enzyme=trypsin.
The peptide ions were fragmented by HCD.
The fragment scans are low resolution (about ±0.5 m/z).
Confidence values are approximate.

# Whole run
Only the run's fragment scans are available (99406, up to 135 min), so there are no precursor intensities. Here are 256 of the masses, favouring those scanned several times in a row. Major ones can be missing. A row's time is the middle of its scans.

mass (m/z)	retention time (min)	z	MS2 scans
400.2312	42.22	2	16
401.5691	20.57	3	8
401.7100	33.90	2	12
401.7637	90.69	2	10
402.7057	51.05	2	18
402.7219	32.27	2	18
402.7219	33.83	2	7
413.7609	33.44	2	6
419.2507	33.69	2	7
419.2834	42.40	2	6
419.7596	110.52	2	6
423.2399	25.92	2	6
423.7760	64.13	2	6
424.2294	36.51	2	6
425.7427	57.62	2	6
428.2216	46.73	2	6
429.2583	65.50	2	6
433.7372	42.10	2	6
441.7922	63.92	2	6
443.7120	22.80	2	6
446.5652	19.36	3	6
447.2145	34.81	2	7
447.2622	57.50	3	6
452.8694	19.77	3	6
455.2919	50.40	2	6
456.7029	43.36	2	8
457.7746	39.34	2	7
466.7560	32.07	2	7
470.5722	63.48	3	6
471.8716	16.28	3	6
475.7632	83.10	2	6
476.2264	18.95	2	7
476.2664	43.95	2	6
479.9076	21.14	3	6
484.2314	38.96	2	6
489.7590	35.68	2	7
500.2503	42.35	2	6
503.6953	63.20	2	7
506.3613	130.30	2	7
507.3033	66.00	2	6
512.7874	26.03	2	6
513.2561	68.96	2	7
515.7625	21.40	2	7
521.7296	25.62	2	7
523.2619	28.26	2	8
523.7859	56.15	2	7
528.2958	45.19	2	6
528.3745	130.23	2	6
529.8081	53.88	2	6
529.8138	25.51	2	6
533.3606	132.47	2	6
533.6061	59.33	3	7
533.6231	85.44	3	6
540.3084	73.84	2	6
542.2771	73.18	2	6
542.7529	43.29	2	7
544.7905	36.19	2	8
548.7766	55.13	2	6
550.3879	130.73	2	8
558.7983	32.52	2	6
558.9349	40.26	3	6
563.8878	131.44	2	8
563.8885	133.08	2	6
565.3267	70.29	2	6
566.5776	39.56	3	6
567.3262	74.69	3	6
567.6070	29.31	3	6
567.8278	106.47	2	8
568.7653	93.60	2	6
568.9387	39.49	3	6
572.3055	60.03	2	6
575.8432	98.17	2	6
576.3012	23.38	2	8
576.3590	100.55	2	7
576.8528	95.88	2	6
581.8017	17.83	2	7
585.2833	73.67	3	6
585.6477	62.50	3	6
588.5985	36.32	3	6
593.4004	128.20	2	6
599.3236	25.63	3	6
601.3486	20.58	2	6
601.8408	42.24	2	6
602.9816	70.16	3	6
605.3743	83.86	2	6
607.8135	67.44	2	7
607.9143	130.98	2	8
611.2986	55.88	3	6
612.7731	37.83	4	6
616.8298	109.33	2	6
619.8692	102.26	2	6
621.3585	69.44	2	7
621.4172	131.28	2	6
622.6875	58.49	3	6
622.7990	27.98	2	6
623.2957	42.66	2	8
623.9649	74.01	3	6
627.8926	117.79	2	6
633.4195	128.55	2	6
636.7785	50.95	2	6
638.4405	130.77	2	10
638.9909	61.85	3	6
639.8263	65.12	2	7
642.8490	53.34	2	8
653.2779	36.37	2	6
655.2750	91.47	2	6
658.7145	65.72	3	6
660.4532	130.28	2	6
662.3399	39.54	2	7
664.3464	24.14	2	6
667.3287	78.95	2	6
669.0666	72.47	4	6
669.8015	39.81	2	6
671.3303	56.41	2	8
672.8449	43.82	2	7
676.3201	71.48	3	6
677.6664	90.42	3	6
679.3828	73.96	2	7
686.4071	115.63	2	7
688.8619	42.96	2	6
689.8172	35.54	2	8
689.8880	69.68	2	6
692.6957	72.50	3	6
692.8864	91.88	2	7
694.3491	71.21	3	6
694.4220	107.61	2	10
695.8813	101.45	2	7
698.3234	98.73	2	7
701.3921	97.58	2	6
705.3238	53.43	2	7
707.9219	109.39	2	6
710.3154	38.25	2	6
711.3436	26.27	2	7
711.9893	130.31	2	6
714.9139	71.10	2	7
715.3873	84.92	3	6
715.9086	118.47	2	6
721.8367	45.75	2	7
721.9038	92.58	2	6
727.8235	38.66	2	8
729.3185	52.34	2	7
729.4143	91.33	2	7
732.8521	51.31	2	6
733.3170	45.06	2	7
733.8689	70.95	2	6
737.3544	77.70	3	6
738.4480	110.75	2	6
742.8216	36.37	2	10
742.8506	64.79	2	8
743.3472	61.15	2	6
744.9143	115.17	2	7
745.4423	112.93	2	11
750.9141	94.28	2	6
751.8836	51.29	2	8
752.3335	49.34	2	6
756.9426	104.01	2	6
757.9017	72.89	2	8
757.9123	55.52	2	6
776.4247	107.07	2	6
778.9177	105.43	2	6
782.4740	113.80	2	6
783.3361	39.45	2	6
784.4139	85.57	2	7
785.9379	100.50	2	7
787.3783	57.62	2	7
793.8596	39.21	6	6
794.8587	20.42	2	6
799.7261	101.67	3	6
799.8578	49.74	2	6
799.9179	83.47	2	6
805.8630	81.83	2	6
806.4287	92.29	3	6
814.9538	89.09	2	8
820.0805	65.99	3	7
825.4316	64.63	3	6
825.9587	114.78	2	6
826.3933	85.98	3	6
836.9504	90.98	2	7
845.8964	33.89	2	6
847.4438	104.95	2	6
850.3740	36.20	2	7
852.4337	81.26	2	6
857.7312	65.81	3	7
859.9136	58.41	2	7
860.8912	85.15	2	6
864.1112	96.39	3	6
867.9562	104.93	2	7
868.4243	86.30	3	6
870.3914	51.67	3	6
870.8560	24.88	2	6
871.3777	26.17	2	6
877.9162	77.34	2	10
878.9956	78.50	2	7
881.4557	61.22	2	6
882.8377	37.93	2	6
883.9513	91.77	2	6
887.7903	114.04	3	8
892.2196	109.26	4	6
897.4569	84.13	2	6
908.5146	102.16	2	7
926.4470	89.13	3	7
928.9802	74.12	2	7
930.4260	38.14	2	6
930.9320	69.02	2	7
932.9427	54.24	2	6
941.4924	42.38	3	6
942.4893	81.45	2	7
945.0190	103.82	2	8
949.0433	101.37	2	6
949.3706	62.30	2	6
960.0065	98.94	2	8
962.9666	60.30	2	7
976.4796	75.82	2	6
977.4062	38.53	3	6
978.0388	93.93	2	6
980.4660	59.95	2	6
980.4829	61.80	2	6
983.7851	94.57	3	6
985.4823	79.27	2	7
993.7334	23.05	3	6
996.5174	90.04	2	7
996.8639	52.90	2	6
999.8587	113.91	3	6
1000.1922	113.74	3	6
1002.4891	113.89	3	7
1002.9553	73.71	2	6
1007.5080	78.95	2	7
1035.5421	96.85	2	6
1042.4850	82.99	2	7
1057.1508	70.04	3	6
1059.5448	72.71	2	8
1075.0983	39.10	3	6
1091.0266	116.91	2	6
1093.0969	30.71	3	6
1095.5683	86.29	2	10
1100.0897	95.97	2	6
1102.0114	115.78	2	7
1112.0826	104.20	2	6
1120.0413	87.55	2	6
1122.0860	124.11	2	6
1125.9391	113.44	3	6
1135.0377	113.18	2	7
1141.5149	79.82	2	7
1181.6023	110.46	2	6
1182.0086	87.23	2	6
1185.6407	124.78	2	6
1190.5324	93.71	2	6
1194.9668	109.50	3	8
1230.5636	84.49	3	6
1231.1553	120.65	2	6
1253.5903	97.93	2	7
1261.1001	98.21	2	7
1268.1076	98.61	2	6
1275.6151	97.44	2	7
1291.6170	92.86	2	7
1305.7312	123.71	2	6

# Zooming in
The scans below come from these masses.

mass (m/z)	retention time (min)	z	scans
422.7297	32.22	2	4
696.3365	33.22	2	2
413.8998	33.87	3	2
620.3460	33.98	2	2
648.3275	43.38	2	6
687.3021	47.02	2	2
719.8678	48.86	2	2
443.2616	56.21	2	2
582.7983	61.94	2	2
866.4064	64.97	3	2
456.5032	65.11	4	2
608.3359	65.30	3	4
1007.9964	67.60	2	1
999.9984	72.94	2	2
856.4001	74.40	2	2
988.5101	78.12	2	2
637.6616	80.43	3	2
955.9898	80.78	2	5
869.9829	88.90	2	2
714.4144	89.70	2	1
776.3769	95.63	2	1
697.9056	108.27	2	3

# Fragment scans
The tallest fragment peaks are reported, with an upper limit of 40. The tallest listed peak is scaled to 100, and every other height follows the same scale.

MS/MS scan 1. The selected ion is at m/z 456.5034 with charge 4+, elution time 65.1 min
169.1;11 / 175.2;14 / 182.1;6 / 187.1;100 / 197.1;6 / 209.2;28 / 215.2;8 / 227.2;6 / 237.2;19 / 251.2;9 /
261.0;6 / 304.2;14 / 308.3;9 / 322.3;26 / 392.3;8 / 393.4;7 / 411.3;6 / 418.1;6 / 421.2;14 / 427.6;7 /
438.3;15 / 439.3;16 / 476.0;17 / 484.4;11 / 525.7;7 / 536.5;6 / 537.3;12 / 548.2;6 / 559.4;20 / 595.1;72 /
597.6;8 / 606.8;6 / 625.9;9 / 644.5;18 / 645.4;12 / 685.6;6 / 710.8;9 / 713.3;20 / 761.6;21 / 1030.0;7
Peptide matches: {"DVALHVAAERPQFLTR": "near certain"}
What each peak is: 175.2 y1 +R, 761.6 y6, 559.4 y9^2 +AER, 595.1 y10^2 +A, 713.3 y12^2 +HV, 476.0 y12^3, 537.3 y14^3 +AL, 215.2 b2 +DV, 197.1 b2-H2O, 187.1 a2, 644.5 y11^2 or b12^2

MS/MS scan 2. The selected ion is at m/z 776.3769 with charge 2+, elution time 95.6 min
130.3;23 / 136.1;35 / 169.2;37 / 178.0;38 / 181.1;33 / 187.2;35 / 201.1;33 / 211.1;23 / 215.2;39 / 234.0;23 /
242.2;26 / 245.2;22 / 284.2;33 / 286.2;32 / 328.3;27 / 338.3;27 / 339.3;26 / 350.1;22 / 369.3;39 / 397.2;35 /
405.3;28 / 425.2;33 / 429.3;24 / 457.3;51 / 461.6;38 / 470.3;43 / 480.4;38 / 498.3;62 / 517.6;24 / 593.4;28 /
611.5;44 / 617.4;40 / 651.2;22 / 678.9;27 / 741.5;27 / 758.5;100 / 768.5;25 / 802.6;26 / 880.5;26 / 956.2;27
Peptide matches: no reliable match

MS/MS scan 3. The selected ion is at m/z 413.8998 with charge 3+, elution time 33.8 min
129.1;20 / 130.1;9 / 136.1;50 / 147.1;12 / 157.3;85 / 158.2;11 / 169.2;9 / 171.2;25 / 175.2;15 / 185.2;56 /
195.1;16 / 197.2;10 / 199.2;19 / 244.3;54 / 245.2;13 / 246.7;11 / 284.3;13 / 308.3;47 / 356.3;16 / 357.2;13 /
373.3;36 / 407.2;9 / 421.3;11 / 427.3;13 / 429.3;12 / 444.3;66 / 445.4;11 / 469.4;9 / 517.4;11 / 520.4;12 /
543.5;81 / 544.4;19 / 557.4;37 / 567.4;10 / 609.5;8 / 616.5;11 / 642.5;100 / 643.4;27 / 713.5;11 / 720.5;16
Peptide matches: {"IGHIVYGAANPK": "near certain"}
What each peak is: 147.1 y1 +K, 244.3 y2 +P, 429.3 y4 +AN, 557.4 y6 +GA, 720.5 y7 +Y, 171.2 b2 +IG, 308.3 b3 +H, 421.3 b4 +I, 520.4 b5 +V, 129.1 y1-H2O, 136.1 imm. Y

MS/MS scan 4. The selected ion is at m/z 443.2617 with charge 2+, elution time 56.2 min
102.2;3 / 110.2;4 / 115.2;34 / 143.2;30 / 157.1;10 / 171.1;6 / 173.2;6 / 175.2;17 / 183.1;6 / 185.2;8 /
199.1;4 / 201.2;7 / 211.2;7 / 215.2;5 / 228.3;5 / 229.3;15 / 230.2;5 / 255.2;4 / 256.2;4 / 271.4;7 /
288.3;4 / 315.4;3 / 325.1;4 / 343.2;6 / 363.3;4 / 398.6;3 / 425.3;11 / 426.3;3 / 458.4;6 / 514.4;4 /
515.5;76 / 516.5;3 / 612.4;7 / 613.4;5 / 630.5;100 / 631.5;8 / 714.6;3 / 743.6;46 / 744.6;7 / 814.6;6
Peptide matches: {"AALDGGLLR": "near certain"}
What each peak is: 175.2 y1 +R, 288.3 y2 +L, 458.4 y4 +GL, 515.5 y5 +G, 630.5 y6 +D, 743.6 y7 +L, 814.6 y8 +A, 143.2 b2 +AA, 256.2 b3 +L, 157.1 y1-H2O, 271.4 y2-NH3, 612.4 y6-H2O, 115.2 a2, 228.3 a3, 516.5 y5 13C, 631.5 y6 13C, 744.6 y7 13C

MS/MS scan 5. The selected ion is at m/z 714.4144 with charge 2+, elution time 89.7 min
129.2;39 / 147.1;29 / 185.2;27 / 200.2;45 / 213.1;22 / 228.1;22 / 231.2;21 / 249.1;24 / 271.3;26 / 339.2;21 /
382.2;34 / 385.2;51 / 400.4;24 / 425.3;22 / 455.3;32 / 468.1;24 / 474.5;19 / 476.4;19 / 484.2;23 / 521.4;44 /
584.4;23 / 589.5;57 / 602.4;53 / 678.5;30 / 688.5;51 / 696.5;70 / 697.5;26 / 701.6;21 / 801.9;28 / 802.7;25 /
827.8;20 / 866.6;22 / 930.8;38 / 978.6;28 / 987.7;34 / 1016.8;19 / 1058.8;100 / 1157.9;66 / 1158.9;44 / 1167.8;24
Peptide matches: {"AAQVQELVLSTLR": "near certain"}
What each peak is: 476.4 y4, 589.5 y5 +L, 688.5 y6 +V, 930.8 y8 +EL, 1058.8 y9 +Q, 1157.9 y10 +V, 271.3 b3 +AAQ, 1158.9 y10 13C

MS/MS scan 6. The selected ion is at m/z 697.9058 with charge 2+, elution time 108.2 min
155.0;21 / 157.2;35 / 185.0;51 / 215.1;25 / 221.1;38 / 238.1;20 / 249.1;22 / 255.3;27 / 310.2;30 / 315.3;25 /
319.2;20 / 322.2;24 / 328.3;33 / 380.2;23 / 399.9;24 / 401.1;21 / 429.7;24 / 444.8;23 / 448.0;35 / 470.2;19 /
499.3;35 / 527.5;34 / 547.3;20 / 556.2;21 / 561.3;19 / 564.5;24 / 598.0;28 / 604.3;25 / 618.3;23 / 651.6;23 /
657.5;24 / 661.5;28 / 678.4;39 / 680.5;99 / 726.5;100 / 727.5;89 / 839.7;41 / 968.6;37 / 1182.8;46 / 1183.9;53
Peptide matches: {"VLDVELPLPFPR": "very likely"}
What each peak is: 726.5 y6, 839.7 y7 +L, 968.6 y8 +E, 1182.8 y10 +DV, 328.3 b3 +VLD, 556.2 b5 +VE, 157.2 y1-H2O, 255.3 y2-NH3, 310.2 b3-H2O, 651.6 b6-H2O, 185.0 a2

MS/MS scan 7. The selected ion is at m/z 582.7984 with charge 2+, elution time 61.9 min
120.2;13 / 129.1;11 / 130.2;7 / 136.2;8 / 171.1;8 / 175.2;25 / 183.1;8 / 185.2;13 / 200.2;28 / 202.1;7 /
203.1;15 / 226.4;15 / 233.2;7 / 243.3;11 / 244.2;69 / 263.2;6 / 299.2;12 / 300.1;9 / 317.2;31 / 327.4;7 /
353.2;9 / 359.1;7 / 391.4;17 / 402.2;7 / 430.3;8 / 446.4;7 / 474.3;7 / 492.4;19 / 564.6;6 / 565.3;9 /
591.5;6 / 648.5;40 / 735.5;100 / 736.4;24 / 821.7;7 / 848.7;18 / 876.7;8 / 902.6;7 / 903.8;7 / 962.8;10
Peptide matches: {"DSNLSGVTFPK": "near certain"}
What each peak is: 244.2 y2 +PK, 391.4 y3 +F, 492.4 y4 +T, 591.5 y5 +V, 648.5 y6 +G, 735.5 y7 +S, 848.7 y8 +L, 962.8 y9 +N, 203.1 b2 +DS, 317.2 b3 +N, 430.3 b4 +L, 129.1 y1-H2O, 474.3 y4-H2O, 185.2 b2-H2O, 299.2 b3-H2O, 175.2 a2, 402.2 a4, 120.2 imm. F, 736.4 y7 13C

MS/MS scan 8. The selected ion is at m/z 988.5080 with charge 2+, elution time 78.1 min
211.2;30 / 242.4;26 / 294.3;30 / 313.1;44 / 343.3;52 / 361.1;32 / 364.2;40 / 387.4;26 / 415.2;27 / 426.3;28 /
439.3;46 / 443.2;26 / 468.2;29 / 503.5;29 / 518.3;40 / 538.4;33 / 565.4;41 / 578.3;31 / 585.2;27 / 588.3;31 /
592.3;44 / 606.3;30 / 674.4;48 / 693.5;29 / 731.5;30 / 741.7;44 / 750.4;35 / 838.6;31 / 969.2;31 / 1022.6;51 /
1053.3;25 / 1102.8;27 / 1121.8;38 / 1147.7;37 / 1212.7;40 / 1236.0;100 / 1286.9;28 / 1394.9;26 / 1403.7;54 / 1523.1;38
Peptide matches: {"EVTLLGQNVNAYGVDQGAK": "very likely"}
What each peak is: 518.3 y5, 674.4 y7 +GV, 1022.6 y10 +NAY, 1121.8 y11 +V, 1236.0 y12 +N, 443.2 b4, 741.7 b7 +LGQ, 211.2 b2-H2O, 426.3 b4-NH3, 538.4 b5-H2O, 838.6 b8-NH3, 415.2 a4

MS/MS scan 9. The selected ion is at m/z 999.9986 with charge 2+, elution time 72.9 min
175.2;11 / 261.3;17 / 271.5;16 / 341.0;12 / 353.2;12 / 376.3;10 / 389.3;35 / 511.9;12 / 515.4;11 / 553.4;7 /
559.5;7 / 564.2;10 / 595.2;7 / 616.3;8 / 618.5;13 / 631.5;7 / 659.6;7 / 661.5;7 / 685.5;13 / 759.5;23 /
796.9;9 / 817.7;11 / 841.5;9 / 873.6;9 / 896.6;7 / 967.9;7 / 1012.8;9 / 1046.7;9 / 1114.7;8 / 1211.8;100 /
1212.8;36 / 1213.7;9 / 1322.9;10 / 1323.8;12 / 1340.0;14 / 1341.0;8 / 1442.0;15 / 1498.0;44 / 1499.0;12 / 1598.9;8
Peptide matches: {"MEQLGTQPELIQDAGGGVR": "near certain"}
What each peak is: 175.2 y1 +R, 631.5 y7, 759.5 y8 +Q, 1114.7 y11 +ELI, 1211.8 y12 +P, 1340.0 y13 +Q, 1498.0 y15 +GT, 261.3 b2 +ME, 389.3 b3 +Q, 559.5 b5 +LG, 967.9 y10-H2O, 1322.9 y13-NH3, 661.5 y13-H2O^2, 1212.8 y12 13C, 1341.0 y13 13C, 1499.0 y15 13C

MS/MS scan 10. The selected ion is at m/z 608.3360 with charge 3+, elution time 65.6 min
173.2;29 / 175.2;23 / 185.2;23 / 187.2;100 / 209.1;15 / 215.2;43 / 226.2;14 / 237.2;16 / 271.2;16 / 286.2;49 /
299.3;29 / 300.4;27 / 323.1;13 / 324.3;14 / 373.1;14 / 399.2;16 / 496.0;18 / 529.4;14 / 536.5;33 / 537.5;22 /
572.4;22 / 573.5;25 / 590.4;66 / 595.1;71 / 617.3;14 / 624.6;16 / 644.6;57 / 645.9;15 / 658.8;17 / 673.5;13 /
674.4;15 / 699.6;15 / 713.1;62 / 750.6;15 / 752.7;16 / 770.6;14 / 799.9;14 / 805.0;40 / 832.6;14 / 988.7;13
The same neutral mass as scan 1, in a different charge state and at about the same time. Recurring here: scan 1's b2, y1, y10^2 and y12^2.
Peptide matches: {"DVALHVAAERPQFLTR": "very likely"}
What each peak is: 175.2 y1 +R, 536.5 y4 +FLT, 595.1 y10^2, 713.1 y12^2 +HV, 805.0 y14^2 +AL, 215.2 b2 +DV, 286.2 b3 +A, 399.2 b4 +L, 617.3 b6-H2O, 187.2 a2, 644.6 y11^2 or b12^2

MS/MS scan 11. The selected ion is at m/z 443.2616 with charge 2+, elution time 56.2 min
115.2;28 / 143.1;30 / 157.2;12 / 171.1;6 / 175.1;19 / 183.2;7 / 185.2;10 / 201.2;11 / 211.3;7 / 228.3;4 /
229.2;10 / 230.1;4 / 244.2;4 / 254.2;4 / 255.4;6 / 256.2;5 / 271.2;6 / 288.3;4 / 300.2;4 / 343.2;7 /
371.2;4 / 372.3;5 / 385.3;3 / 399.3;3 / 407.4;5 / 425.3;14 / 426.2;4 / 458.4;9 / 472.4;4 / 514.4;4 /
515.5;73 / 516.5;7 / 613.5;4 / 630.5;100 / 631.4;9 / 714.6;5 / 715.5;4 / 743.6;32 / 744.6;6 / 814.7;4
The same precursor as scan 4 and at about the same time. Recurring here: scan 4's b2, y1, y2, y4, y5, y6, y7 and y8.
Peptide matches: {"AALDGGLLR": "near certain"}
What each peak is: 175.1 y1 +R, 288.3 y2 +L, 458.4 y4 +GL, 515.5 y5 +G, 630.5 y6 +D, 743.6 y7 +L, 372.3 y7^2, 814.7 y8 +A, 143.1 b2 +AA, 371.2 b4 +LD, 157.2 y1-H2O, 271.2 y2-NH3, 613.5 y6-NH3, 115.2 a2, 228.3 a3, 343.2 a4, 516.5 y5 13C, 631.4 y6 13C, 744.6 y7 13C

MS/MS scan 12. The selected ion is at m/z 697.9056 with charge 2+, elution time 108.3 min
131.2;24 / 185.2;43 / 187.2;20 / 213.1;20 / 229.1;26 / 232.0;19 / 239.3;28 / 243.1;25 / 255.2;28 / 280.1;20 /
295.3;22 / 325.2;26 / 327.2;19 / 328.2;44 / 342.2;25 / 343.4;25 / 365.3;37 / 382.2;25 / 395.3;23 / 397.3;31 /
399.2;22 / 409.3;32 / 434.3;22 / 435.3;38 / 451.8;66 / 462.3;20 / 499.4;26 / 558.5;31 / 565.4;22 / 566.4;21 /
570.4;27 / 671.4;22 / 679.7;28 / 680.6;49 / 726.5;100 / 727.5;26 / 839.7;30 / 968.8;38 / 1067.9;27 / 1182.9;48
The same precursor as scan 6 and at about the same time. Shared peaks include that scan's b3, y6, y7, y8 and y10.
Peptide matches: {"VLDVELPLPFPR": "very likely"}
What each peak is: 726.5 y6, 839.7 y7 +L, 968.8 y8 +E, 1067.9 y9 +V, 1182.9 y10 +D, 213.1 b2 +VL, 328.2 b3 +D, 499.4 y4-NH3, 409.3 b4-H2O, 185.2 a2, 727.5 y6 13C

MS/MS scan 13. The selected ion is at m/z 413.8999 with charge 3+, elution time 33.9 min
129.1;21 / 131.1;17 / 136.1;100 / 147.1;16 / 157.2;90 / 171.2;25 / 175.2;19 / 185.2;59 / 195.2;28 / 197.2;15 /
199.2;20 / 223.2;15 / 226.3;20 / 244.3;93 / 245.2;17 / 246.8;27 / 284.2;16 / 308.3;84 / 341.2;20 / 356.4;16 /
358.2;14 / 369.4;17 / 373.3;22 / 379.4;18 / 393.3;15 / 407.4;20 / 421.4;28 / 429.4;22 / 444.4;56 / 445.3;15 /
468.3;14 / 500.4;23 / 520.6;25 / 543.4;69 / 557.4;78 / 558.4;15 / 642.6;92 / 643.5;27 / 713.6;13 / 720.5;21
Same precursor as scan 3 and at about the same time. Shared peaks include scan 3's b2, b3, b4, y1, y2, y4, y6 and y7.
Peptide matches: {"IGHIVYGAANPK": "near certain"}
What each peak is: 147.1 y1 +K, 244.3 y2 +P, 358.2 y3 +N, 429.4 y4 +A, 500.4 y5 +A, 557.4 y6 +G, 720.5 y7 +Y, 171.2 b2 +IG, 308.3 b3 +H, 421.4 b4 +I, 226.3 y2-H2O, 136.1 imm. Y, 558.4 y6 13C

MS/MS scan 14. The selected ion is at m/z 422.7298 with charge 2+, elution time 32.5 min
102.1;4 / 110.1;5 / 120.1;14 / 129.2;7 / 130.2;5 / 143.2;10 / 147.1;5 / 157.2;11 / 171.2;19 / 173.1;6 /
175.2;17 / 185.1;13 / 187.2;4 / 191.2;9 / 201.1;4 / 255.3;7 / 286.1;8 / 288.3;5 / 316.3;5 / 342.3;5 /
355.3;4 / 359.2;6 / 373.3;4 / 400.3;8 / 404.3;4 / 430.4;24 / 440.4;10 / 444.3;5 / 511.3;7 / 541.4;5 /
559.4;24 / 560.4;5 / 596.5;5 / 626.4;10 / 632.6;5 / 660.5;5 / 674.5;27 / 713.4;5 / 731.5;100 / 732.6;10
Peptide matches: {"LGDEAALR": "near certain"}
What each peak is: 175.2 y1 +R, 288.3 y2 +L, 359.2 y3 +A, 430.4 y4 +A, 559.4 y5 +E, 674.5 y6 +D, 731.5 y7 +G, 171.2 b2 +LG, 286.1 b3 +D, 157.2 y1-H2O, 342.3 y3-NH3, 541.4 y5-H2O, 713.4 y7-H2O, 143.2 a2, 560.4 y5 13C, 732.6 y7 13C

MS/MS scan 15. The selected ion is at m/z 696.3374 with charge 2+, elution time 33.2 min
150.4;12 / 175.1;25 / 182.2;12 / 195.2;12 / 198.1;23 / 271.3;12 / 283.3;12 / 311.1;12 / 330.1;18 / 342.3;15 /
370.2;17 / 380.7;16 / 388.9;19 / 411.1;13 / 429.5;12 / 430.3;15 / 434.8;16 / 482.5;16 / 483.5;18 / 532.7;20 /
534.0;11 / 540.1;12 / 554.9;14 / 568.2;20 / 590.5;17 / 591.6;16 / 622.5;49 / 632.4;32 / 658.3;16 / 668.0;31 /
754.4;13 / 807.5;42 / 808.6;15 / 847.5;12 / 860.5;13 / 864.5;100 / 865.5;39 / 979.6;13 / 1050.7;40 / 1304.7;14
Peptide matches: {"VGNAWGGQSSATTR": "very likely"}
What each peak is: 175.1 y1 +R, 622.5 y6, 807.5 y8 +GQ, 864.5 y9 +G, 1050.7 y10 +W, 271.3 b3 +VGN, 342.3 b4 +A, 430.3 y4-H2O, 847.5 y9-NH3, 568.2 b6-NH3, 808.6 y8 13C, 865.5 y9 13C

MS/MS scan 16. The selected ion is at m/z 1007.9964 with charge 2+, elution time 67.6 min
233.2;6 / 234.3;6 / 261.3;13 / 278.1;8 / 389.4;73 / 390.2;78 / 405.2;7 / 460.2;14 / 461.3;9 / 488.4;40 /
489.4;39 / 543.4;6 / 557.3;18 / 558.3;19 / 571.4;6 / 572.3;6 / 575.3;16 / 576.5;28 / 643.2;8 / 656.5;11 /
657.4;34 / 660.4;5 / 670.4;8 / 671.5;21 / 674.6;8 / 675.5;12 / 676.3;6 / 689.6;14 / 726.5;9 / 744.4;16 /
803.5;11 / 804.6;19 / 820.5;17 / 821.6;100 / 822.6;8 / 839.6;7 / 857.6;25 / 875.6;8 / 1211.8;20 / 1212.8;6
Compared with scan 9, this peptide measures about 16.00 Da heavier. Shared peaks include that scan's y12. Shifted by that mass: scan 9's b3 to 405.2, b5 to 575.3.
Peptide matches: {"M(ox)EQLGTQPELIQDAGGGVR": "very likely"}
What each peak is: 1211.8 y12, 670.4 y13^2 +Q, 405.2 b3 +M(ox)EQ, 575.3 b5 +LG, 804.6 b7 +TQ, 557.3 b5-H2O, 558.3 b5-NH3, 1212.8 y12 13C

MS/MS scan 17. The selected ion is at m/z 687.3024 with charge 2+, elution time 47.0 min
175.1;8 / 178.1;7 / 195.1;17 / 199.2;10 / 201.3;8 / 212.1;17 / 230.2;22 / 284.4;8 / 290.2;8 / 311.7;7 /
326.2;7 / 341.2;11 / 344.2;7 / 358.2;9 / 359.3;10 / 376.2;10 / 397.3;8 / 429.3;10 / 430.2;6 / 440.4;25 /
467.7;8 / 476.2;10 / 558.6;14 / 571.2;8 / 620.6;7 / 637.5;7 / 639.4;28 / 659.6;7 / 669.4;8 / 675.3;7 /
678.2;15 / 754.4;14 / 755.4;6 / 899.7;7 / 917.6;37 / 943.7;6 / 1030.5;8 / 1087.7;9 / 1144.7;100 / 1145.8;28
Peptide matches: {"TQGGIYDYGEDR": "near certain"}
What each peak is: 175.1 y1 +R, 290.2 y2 +D, 476.2 y4 +GE, 639.4 y5 +Y, 754.4 y6 +D, 917.6 y7 +Y, 1030.5 y8 +I, 1087.7 y9 +G, 1144.7 y10 +G, 230.2 b2 +TQ, 344.2 b4 +GG, 212.1 b2-H2O, 326.2 b4-H2O, 440.4 b5-NH3, 429.3 a5, 678.2 parent-H2O^2, 755.4 y6 13C, 1145.8 y10 13C

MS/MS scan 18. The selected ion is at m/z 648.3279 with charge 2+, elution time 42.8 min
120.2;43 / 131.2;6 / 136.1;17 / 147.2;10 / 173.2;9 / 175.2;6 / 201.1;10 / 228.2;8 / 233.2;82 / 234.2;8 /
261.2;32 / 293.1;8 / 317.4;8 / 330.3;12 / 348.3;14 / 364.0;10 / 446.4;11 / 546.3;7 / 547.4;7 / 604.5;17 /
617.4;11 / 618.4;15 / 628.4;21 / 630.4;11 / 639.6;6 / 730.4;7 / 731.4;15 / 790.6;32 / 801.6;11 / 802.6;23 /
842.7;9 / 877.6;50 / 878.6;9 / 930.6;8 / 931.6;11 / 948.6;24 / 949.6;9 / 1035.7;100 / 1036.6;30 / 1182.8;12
Peptide matches: {"IFSASGESAEAVK": "near certain"}
What each peak is: 147.2 y1 +K, 317.4 y3 +AV, 446.4 y4 +E, 604.5 y6 +SA, 790.6 y8 +GE, 877.6 y9 +S, 948.6 y10 +A, 1035.7 y11 +S, 1182.8 y12 +F, 261.2 b2 +IF, 348.3 b3 +S, 228.2 y2-H2O, 930.6 y10-H2O, 931.6 y10-NH3, 330.3 b3-H2O, 546.3 b6-NH3, 233.2 a2, 639.6 parent-H2O^2, 120.2 imm. F, 878.6 y9 13C, 949.6 y10 13C, 1036.6 y11 13C

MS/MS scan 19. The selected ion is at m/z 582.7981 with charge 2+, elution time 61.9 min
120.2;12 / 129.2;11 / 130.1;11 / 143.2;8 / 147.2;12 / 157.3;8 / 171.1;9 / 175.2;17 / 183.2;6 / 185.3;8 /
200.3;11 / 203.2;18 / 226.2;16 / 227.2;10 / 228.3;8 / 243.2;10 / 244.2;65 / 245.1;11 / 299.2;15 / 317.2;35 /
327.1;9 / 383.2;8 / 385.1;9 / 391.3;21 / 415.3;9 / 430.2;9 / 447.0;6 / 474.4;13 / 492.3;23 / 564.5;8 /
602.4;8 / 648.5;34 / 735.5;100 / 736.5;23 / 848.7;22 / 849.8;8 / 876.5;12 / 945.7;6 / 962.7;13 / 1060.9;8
Same precursor as scan 7 and at about the same time. The peaks in common include scan 7's b4, y2, y3, y4, y6, y7, y8 and y9.
Peptide matches: {"DSNLSGVTFPK": "near certain"}
What each peak is: 147.2 y1 +K, 244.2 y2 +P, 391.3 y3 +F, 492.3 y4 +T, 648.5 y6 +GV, 735.5 y7 +S, 848.7 y8 +L, 962.7 y9 +N, 203.2 b2 +DS, 317.2 b3 +N, 430.2 b4 +L, 129.2 y1-H2O, 226.2 y2-H2O, 474.4 y4-H2O, 945.7 y9-NH3, 185.3 b2-H2O, 299.2 b3-H2O, 175.2 a2, 120.2 imm. F, 736.5 y7 13C, 849.8 y8 13C

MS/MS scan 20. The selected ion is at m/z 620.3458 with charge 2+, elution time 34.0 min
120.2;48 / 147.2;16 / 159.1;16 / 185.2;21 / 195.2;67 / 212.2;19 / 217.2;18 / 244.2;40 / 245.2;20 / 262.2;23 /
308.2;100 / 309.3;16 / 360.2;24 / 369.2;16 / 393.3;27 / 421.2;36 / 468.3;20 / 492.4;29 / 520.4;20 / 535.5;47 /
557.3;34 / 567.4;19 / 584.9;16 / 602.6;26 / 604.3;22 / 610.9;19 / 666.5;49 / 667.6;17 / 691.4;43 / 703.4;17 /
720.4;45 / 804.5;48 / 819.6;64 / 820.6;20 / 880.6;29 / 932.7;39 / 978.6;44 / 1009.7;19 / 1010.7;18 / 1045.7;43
Same neutral mass as scan 3, in a different charge state and at about the same time. Recurring here: that scan's b3, b4, b5, y1, y2, y6 and y7.
Peptide matches: {"IGHIVYGAANPK": "near certain"}
What each peak is: 147.2 y1 +K, 244.2 y2 +P, 557.3 y6, 720.4 y7 +Y, 819.6 y8 +V, 932.7 y9 +I, 535.5 y10^2 +H, 308.2 b3 +IGH, 421.2 b4 +I, 520.4 b5 +V, 703.4 y7-NH3, 978.6 b10-H2O, 393.3 a4, 492.4 a5, 820.6 y8 13C

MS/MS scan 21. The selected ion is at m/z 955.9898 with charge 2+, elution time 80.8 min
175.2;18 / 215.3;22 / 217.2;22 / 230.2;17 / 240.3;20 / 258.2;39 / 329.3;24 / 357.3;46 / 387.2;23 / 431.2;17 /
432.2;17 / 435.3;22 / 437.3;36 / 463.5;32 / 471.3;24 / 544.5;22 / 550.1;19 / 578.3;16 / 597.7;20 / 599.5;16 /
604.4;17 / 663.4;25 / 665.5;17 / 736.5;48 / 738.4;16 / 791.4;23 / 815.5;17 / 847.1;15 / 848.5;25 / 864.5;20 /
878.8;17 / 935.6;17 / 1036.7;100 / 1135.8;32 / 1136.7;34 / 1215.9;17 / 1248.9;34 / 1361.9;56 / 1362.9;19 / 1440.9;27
Peptide matches: {"YGDTLLLVTAQASDTQSK": "near certain"}
What each peak is: 463.5 y4, 578.3 y5 +D, 665.5 y6 +S, 736.5 y7 +A, 864.5 y8 +Q, 935.6 y9 +A, 1036.7 y10 +T, 1135.8 y11 +V, 1248.9 y12 +L, 1361.9 y13 +L, 738.4 y14^2 +L, 437.3 b4, 663.4 b6 +LL, 217.2 y2-NH3, 1362.9 y13 13C

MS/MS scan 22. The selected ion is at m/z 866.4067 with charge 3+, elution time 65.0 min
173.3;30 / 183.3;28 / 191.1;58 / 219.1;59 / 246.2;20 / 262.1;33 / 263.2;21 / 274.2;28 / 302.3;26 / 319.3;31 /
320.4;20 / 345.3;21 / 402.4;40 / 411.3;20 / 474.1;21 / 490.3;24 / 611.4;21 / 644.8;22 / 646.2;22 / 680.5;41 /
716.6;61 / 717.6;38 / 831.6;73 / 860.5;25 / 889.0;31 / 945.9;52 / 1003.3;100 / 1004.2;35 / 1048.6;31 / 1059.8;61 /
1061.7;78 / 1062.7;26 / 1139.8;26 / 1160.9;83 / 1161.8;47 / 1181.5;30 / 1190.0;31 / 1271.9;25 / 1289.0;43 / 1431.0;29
Peptide matches: {"FATC(cam)LDNDETAAQVETDKQEALK": "near certain"}
What each peak is: 716.6 y6, 831.6 y7 +D, 1061.7 y9 +ET, 1160.9 y10 +V, 1289.0 y11 +Q, 644.8 y11^2, 680.5 y12^2 +A, 1431.0 y13 +A, 945.9 y17^2, 1003.3 y18^2 +D, 1059.8 y19^2 +L, 1139.8 y20^2 +C(cam), 1190.0 y21^2 +T, 219.1 b2 +FA, 1271.9 y11-NH3, 302.3 b3-H2O, 1048.6 b9-H2O, 860.5 parent-H2O^3, 1062.7 y9 13C, 1161.8 y10 13C

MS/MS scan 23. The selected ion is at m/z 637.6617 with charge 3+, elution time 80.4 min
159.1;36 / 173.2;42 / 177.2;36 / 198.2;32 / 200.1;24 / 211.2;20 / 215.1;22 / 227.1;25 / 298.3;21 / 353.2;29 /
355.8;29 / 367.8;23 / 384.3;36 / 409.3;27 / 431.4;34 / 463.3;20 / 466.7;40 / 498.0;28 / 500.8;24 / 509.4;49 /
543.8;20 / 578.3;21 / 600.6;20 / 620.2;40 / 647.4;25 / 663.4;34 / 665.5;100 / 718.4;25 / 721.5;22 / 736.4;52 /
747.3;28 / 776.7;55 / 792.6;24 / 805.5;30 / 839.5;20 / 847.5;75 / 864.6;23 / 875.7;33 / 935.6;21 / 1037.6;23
The same neutral mass as scan 21, at another charge and at about the same time. Recurring here: that scan's b6, y4, y5, y6, y7, y8 and y9.
Peptide matches: {"YGDTLLLVTAQASDTQSK": "near certain"}
What each peak is: 463.3 y4, 578.3 y5 +D, 665.5 y6 +S, 736.4 y7 +A, 864.6 y8 +Q, 935.6 y9 +A, 663.4 b6, 875.7 b8 +LV, 839.5 b16^2, 647.4 y6-H2O, 718.4 y7-H2O, 409.3 a4, 847.5 y8-NH3 or a8

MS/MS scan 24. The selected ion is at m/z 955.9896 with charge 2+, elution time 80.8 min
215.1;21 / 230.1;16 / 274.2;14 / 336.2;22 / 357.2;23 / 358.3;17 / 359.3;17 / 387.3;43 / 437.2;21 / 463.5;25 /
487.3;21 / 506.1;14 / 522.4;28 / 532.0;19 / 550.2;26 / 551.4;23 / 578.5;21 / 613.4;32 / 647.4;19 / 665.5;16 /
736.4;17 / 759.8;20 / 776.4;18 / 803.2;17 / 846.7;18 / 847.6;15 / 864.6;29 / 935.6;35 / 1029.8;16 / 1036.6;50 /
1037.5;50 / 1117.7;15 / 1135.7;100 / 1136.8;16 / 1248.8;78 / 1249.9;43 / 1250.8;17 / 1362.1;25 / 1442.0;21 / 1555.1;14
The same precursor as scan 21 and at about the same time. Shared peaks include scan 21's y6, y7, y8, y9, y10, y11, y12 and y13.
Peptide matches: {"YGDTLLLVTAQASDTQSK": "near certain"}
What each peak is: 463.5 y4, 578.5 y5 +D, 665.5 y6 +S, 736.4 y7 +A, 864.6 y8 +Q, 935.6 y9 +A, 1036.6 y10 +T, 1135.7 y11 +V, 1248.8 y12 +L, 1362.1 y13 +L, 336.2 b3 +YGD, 437.2 b4 +T, 776.4 b7 +LLL, 647.4 y6-H2O, 1117.7 y11-H2O, 1029.8 b10-H2O, 522.4 a5, 1136.8 y11 13C, 1249.9 y12 13C

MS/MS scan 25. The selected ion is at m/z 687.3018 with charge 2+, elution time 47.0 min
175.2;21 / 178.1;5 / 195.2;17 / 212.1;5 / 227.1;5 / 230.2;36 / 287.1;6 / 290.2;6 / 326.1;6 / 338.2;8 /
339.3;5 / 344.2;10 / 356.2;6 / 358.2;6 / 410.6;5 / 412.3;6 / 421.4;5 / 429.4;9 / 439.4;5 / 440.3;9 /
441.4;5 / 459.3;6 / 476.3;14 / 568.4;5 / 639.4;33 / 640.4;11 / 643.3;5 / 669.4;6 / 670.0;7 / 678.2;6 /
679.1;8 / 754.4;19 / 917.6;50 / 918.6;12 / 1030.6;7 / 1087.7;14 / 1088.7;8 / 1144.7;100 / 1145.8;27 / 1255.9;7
The same precursor as scan 17 and at about the same time. The peaks in common include scan 17's y2, y4, y5, y6, y7, y8, y9 and y10.
Peptide matches: {"TQGGIYDYGEDR": "near certain"}
What each peak is: 175.2 y1 +R, 290.2 y2 +D, 476.3 y4 +GE, 639.4 y5 +Y, 754.4 y6 +D, 917.6 y7 +Y, 1030.6 y8 +I, 1087.7 y9 +G, 1144.7 y10 +G, 230.2 b2 +TQ, 287.1 b3 +G, 344.2 b4 +G, 212.1 b2-H2O, 326.1 b4-H2O, 439.4 b5-H2O, 440.3 b5-NH3, 429.4 a5, 640.4 y5 13C, 918.6 y7 13C, 1088.7 y9 13C, 1145.8 y10 13C

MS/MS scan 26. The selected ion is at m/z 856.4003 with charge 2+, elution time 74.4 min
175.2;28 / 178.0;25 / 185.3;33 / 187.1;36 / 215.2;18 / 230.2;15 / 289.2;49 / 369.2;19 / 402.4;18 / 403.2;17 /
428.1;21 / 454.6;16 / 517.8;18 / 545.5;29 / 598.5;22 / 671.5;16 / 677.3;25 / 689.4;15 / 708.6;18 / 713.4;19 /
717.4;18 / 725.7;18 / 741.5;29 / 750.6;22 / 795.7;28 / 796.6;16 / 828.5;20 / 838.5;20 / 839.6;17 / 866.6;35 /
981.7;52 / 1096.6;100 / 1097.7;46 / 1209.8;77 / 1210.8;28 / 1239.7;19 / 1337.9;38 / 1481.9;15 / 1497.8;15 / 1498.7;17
Peptide matches: {"TLC(cam)QLDDASYAALDR": "near certain"}
What each peak is: 175.2 y1 +R, 545.5 y5, 708.6 y6 +Y, 795.7 y7 +S, 866.6 y8 +A, 981.7 y9 +D, 1096.6 y10 +D, 1209.8 y11 +L, 1337.9 y12 +Q, 1497.8 y13 +C(cam), 215.2 b2 +TL, 598.5 b5-H2O, 713.4 b6-H2O, 828.5 b7-H2O, 187.1 a2, 796.6 y7 13C, 1097.7 y10 13C, 1210.8 y11 13C, 1498.7 y13 13C

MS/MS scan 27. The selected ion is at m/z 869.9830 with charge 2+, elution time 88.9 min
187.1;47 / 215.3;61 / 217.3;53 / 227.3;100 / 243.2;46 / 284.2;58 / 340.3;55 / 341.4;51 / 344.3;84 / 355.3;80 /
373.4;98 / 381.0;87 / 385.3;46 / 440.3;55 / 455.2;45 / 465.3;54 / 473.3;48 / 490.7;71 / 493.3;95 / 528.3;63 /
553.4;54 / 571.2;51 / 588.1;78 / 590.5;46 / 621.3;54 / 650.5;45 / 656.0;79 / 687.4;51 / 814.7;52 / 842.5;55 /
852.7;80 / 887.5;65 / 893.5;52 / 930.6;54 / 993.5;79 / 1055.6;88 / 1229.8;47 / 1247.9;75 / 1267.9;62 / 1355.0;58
Peptide matches: {"ALTVSPDQVLQLTPEK": "very likely"}
What each peak is: 373.4 y3 +PEK, 1055.6 y9, 1267.9 y11 +PD, 1355.0 y12 +S, 385.3 b4, 1247.9 b12-H2O

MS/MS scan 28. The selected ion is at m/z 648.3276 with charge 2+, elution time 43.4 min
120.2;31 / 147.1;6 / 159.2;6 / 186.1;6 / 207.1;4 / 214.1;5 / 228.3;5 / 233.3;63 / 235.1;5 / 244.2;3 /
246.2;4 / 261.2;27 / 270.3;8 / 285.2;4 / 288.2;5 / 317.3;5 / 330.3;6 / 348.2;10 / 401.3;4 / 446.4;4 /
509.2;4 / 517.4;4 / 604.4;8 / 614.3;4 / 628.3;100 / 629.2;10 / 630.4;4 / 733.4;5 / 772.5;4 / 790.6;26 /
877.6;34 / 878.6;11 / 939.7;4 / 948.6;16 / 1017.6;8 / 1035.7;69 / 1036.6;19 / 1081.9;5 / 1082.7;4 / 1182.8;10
Same precursor as scan 18. The peaks in common include that scan's y3, y4, y6, y8, y9, y10, y11 and y12.
Peptide matches: {"IFSASGESAEAVK": "near certain"}
What each peak is: 147.1 y1 +K, 246.2 y2 +V, 317.3 y3 +A, 446.4 y4 +E, 517.4 y5 +A, 604.4 y6 +S, 733.4 y7 +E, 790.6 y8 +G, 877.6 y9 +S, 948.6 y10 +A, 1035.7 y11 +S, 1182.8 y12 +F, 261.2 b2 +IF, 348.2 b3 +S, 228.3 y2-H2O, 772.5 y8-H2O, 1017.6 y11-H2O, 244.2 b2-NH3, 330.3 b3-H2O, 401.3 b4-H2O, 233.3 a2, 120.2 imm. F, 878.6 y9 13C, 1036.6 y11 13C

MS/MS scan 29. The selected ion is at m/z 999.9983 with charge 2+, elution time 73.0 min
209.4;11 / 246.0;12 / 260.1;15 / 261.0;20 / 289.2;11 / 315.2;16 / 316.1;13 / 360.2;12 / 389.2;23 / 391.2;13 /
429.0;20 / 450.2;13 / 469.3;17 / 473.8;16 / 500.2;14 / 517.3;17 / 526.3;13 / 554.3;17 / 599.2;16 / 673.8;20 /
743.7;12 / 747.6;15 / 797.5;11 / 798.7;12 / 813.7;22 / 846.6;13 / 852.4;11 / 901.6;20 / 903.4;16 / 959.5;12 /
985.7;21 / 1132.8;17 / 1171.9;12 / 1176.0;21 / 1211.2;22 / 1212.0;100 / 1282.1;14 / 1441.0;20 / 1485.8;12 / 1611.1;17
Peptide matches: {"MEQLGTQPELIQDAGGGVR": "very likely"}
What each peak is: 985.7 y10, 1212.0 y12 +PE, 1441.0 y14 +TQ, 1611.1 y16 +LG, 389.2 b3 +MEQ

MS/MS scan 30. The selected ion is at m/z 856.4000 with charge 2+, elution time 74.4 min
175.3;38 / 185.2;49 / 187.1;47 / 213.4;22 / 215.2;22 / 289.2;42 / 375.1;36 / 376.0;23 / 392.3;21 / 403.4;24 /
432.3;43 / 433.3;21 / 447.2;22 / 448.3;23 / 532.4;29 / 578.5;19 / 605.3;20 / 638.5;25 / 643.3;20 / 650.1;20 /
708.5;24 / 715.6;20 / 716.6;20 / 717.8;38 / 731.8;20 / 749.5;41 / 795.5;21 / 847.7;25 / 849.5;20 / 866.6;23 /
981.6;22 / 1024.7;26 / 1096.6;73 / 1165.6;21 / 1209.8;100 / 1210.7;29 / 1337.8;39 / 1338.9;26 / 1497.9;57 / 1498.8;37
The same precursor as scan 26 and at about the same time. Recurring here: that scan's y6, y7, y8, y9, y10, y11, y12 and y13.
Peptide matches: {"TLC(cam)QLDDASYAALDR": "near certain"}
What each peak is: 175.3 y1 +R, 403.4 y3 +LD, 708.5 y6 +YAA, 795.5 y7 +S, 866.6 y8 +A, 981.6 y9 +D, 1096.6 y10 +D, 1209.8 y11 +L, 605.3 y11^2, 1337.8 y12 +Q, 1497.9 y13 +C(cam), 749.5 y13^2, 215.2 b2 +TL, 375.1 b3 +C(cam), 849.5 y8-NH3, 187.1 a2, 847.7 parent-H2O^2, 1210.7 y11 13C, 1338.9 y12 13C, 1498.8 y13 13C

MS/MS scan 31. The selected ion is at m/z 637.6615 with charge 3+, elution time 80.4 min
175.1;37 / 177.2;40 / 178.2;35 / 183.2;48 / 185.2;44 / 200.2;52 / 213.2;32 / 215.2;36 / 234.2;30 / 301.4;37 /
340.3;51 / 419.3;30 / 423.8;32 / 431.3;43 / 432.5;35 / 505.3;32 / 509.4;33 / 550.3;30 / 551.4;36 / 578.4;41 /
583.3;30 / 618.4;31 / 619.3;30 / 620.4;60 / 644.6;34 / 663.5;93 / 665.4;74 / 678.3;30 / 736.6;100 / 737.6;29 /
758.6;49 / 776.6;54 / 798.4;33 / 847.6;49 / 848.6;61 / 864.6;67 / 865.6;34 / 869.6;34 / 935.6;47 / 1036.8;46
Same precursor as scan 23 and at about the same time. The peaks in common include scan 23's b6, y5, y6, y7, y8 and y9.
Peptide matches: {"YGDTLLLVTAQASDTQSK": "near certain"}
What each peak is: 234.2 y2 +SK, 578.4 y5 +DTQ, 665.4 y6 +S, 736.6 y7 +A, 864.6 y8 +Q, 935.6 y9 +A, 1036.8 y10 +T, 550.3 b5, 663.5 b6 +L, 776.6 b7 +L, 737.6 y7 13C, 865.6 y8 13C

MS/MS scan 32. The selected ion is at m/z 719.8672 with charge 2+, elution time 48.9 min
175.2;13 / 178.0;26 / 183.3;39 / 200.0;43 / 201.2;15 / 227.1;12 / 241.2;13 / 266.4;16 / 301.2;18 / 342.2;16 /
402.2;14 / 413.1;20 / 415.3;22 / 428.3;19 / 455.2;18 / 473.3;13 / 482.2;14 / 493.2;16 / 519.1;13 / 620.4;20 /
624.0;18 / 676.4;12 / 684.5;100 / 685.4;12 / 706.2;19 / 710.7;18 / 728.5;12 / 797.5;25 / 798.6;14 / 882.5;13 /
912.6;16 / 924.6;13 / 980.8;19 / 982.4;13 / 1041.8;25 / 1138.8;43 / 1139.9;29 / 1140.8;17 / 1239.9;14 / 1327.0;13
Peptide matches: {"AQTPEDLPGQINR": "near certain"}
What each peak is: 175.2 y1 +R, 402.2 y3 +IN, 684.5 y6 +PGQ, 797.5 y7 +L, 912.6 y8 +D, 1041.8 y9 +E, 1138.8 y10 +P, 1239.9 y11 +T, 620.4 y11^2, 200.0 b2 +AQ, 301.2 b3 +T, 183.3 b2-NH3, 685.4 y6 13C, 798.6 y7 13C, 1139.9 y10 13C

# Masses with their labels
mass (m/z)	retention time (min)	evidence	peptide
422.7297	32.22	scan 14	LGDEAALR
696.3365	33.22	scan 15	VGNAWGGQSSATTR
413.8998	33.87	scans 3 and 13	IGHIVYGAANPK
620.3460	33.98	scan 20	IGHIVYGAANPK
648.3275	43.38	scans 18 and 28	IFSASGESAEAVK
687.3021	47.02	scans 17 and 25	TQGGIYDYGEDR
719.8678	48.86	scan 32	AQTPEDLPGQINR
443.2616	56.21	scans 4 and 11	AALDGGLLR
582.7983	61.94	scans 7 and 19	DSNLSGVTFPK
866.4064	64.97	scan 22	FATC(cam)LDNDETAAQVETDKQEALK
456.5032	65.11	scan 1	DVALHVAAERPQFLTR
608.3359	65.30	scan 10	DVALHVAAERPQFLTR
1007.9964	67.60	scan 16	M(ox)EQLGTQPELIQDAGGGVR
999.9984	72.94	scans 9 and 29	MEQLGTQPELIQDAGGGVR
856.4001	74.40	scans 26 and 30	TLC(cam)QLDDASYAALDR
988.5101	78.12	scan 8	EVTLLGQNVNAYGVDQGAK
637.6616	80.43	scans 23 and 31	YGDTLLLVTAQASDTQSK
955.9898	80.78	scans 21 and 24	YGDTLLLVTAQASDTQSK
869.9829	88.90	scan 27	ALTVSPDQVLQLTPEK
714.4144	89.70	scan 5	AAQVQELVLSTLR
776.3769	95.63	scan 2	unlabelled
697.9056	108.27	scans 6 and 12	VLDVELPLPFPR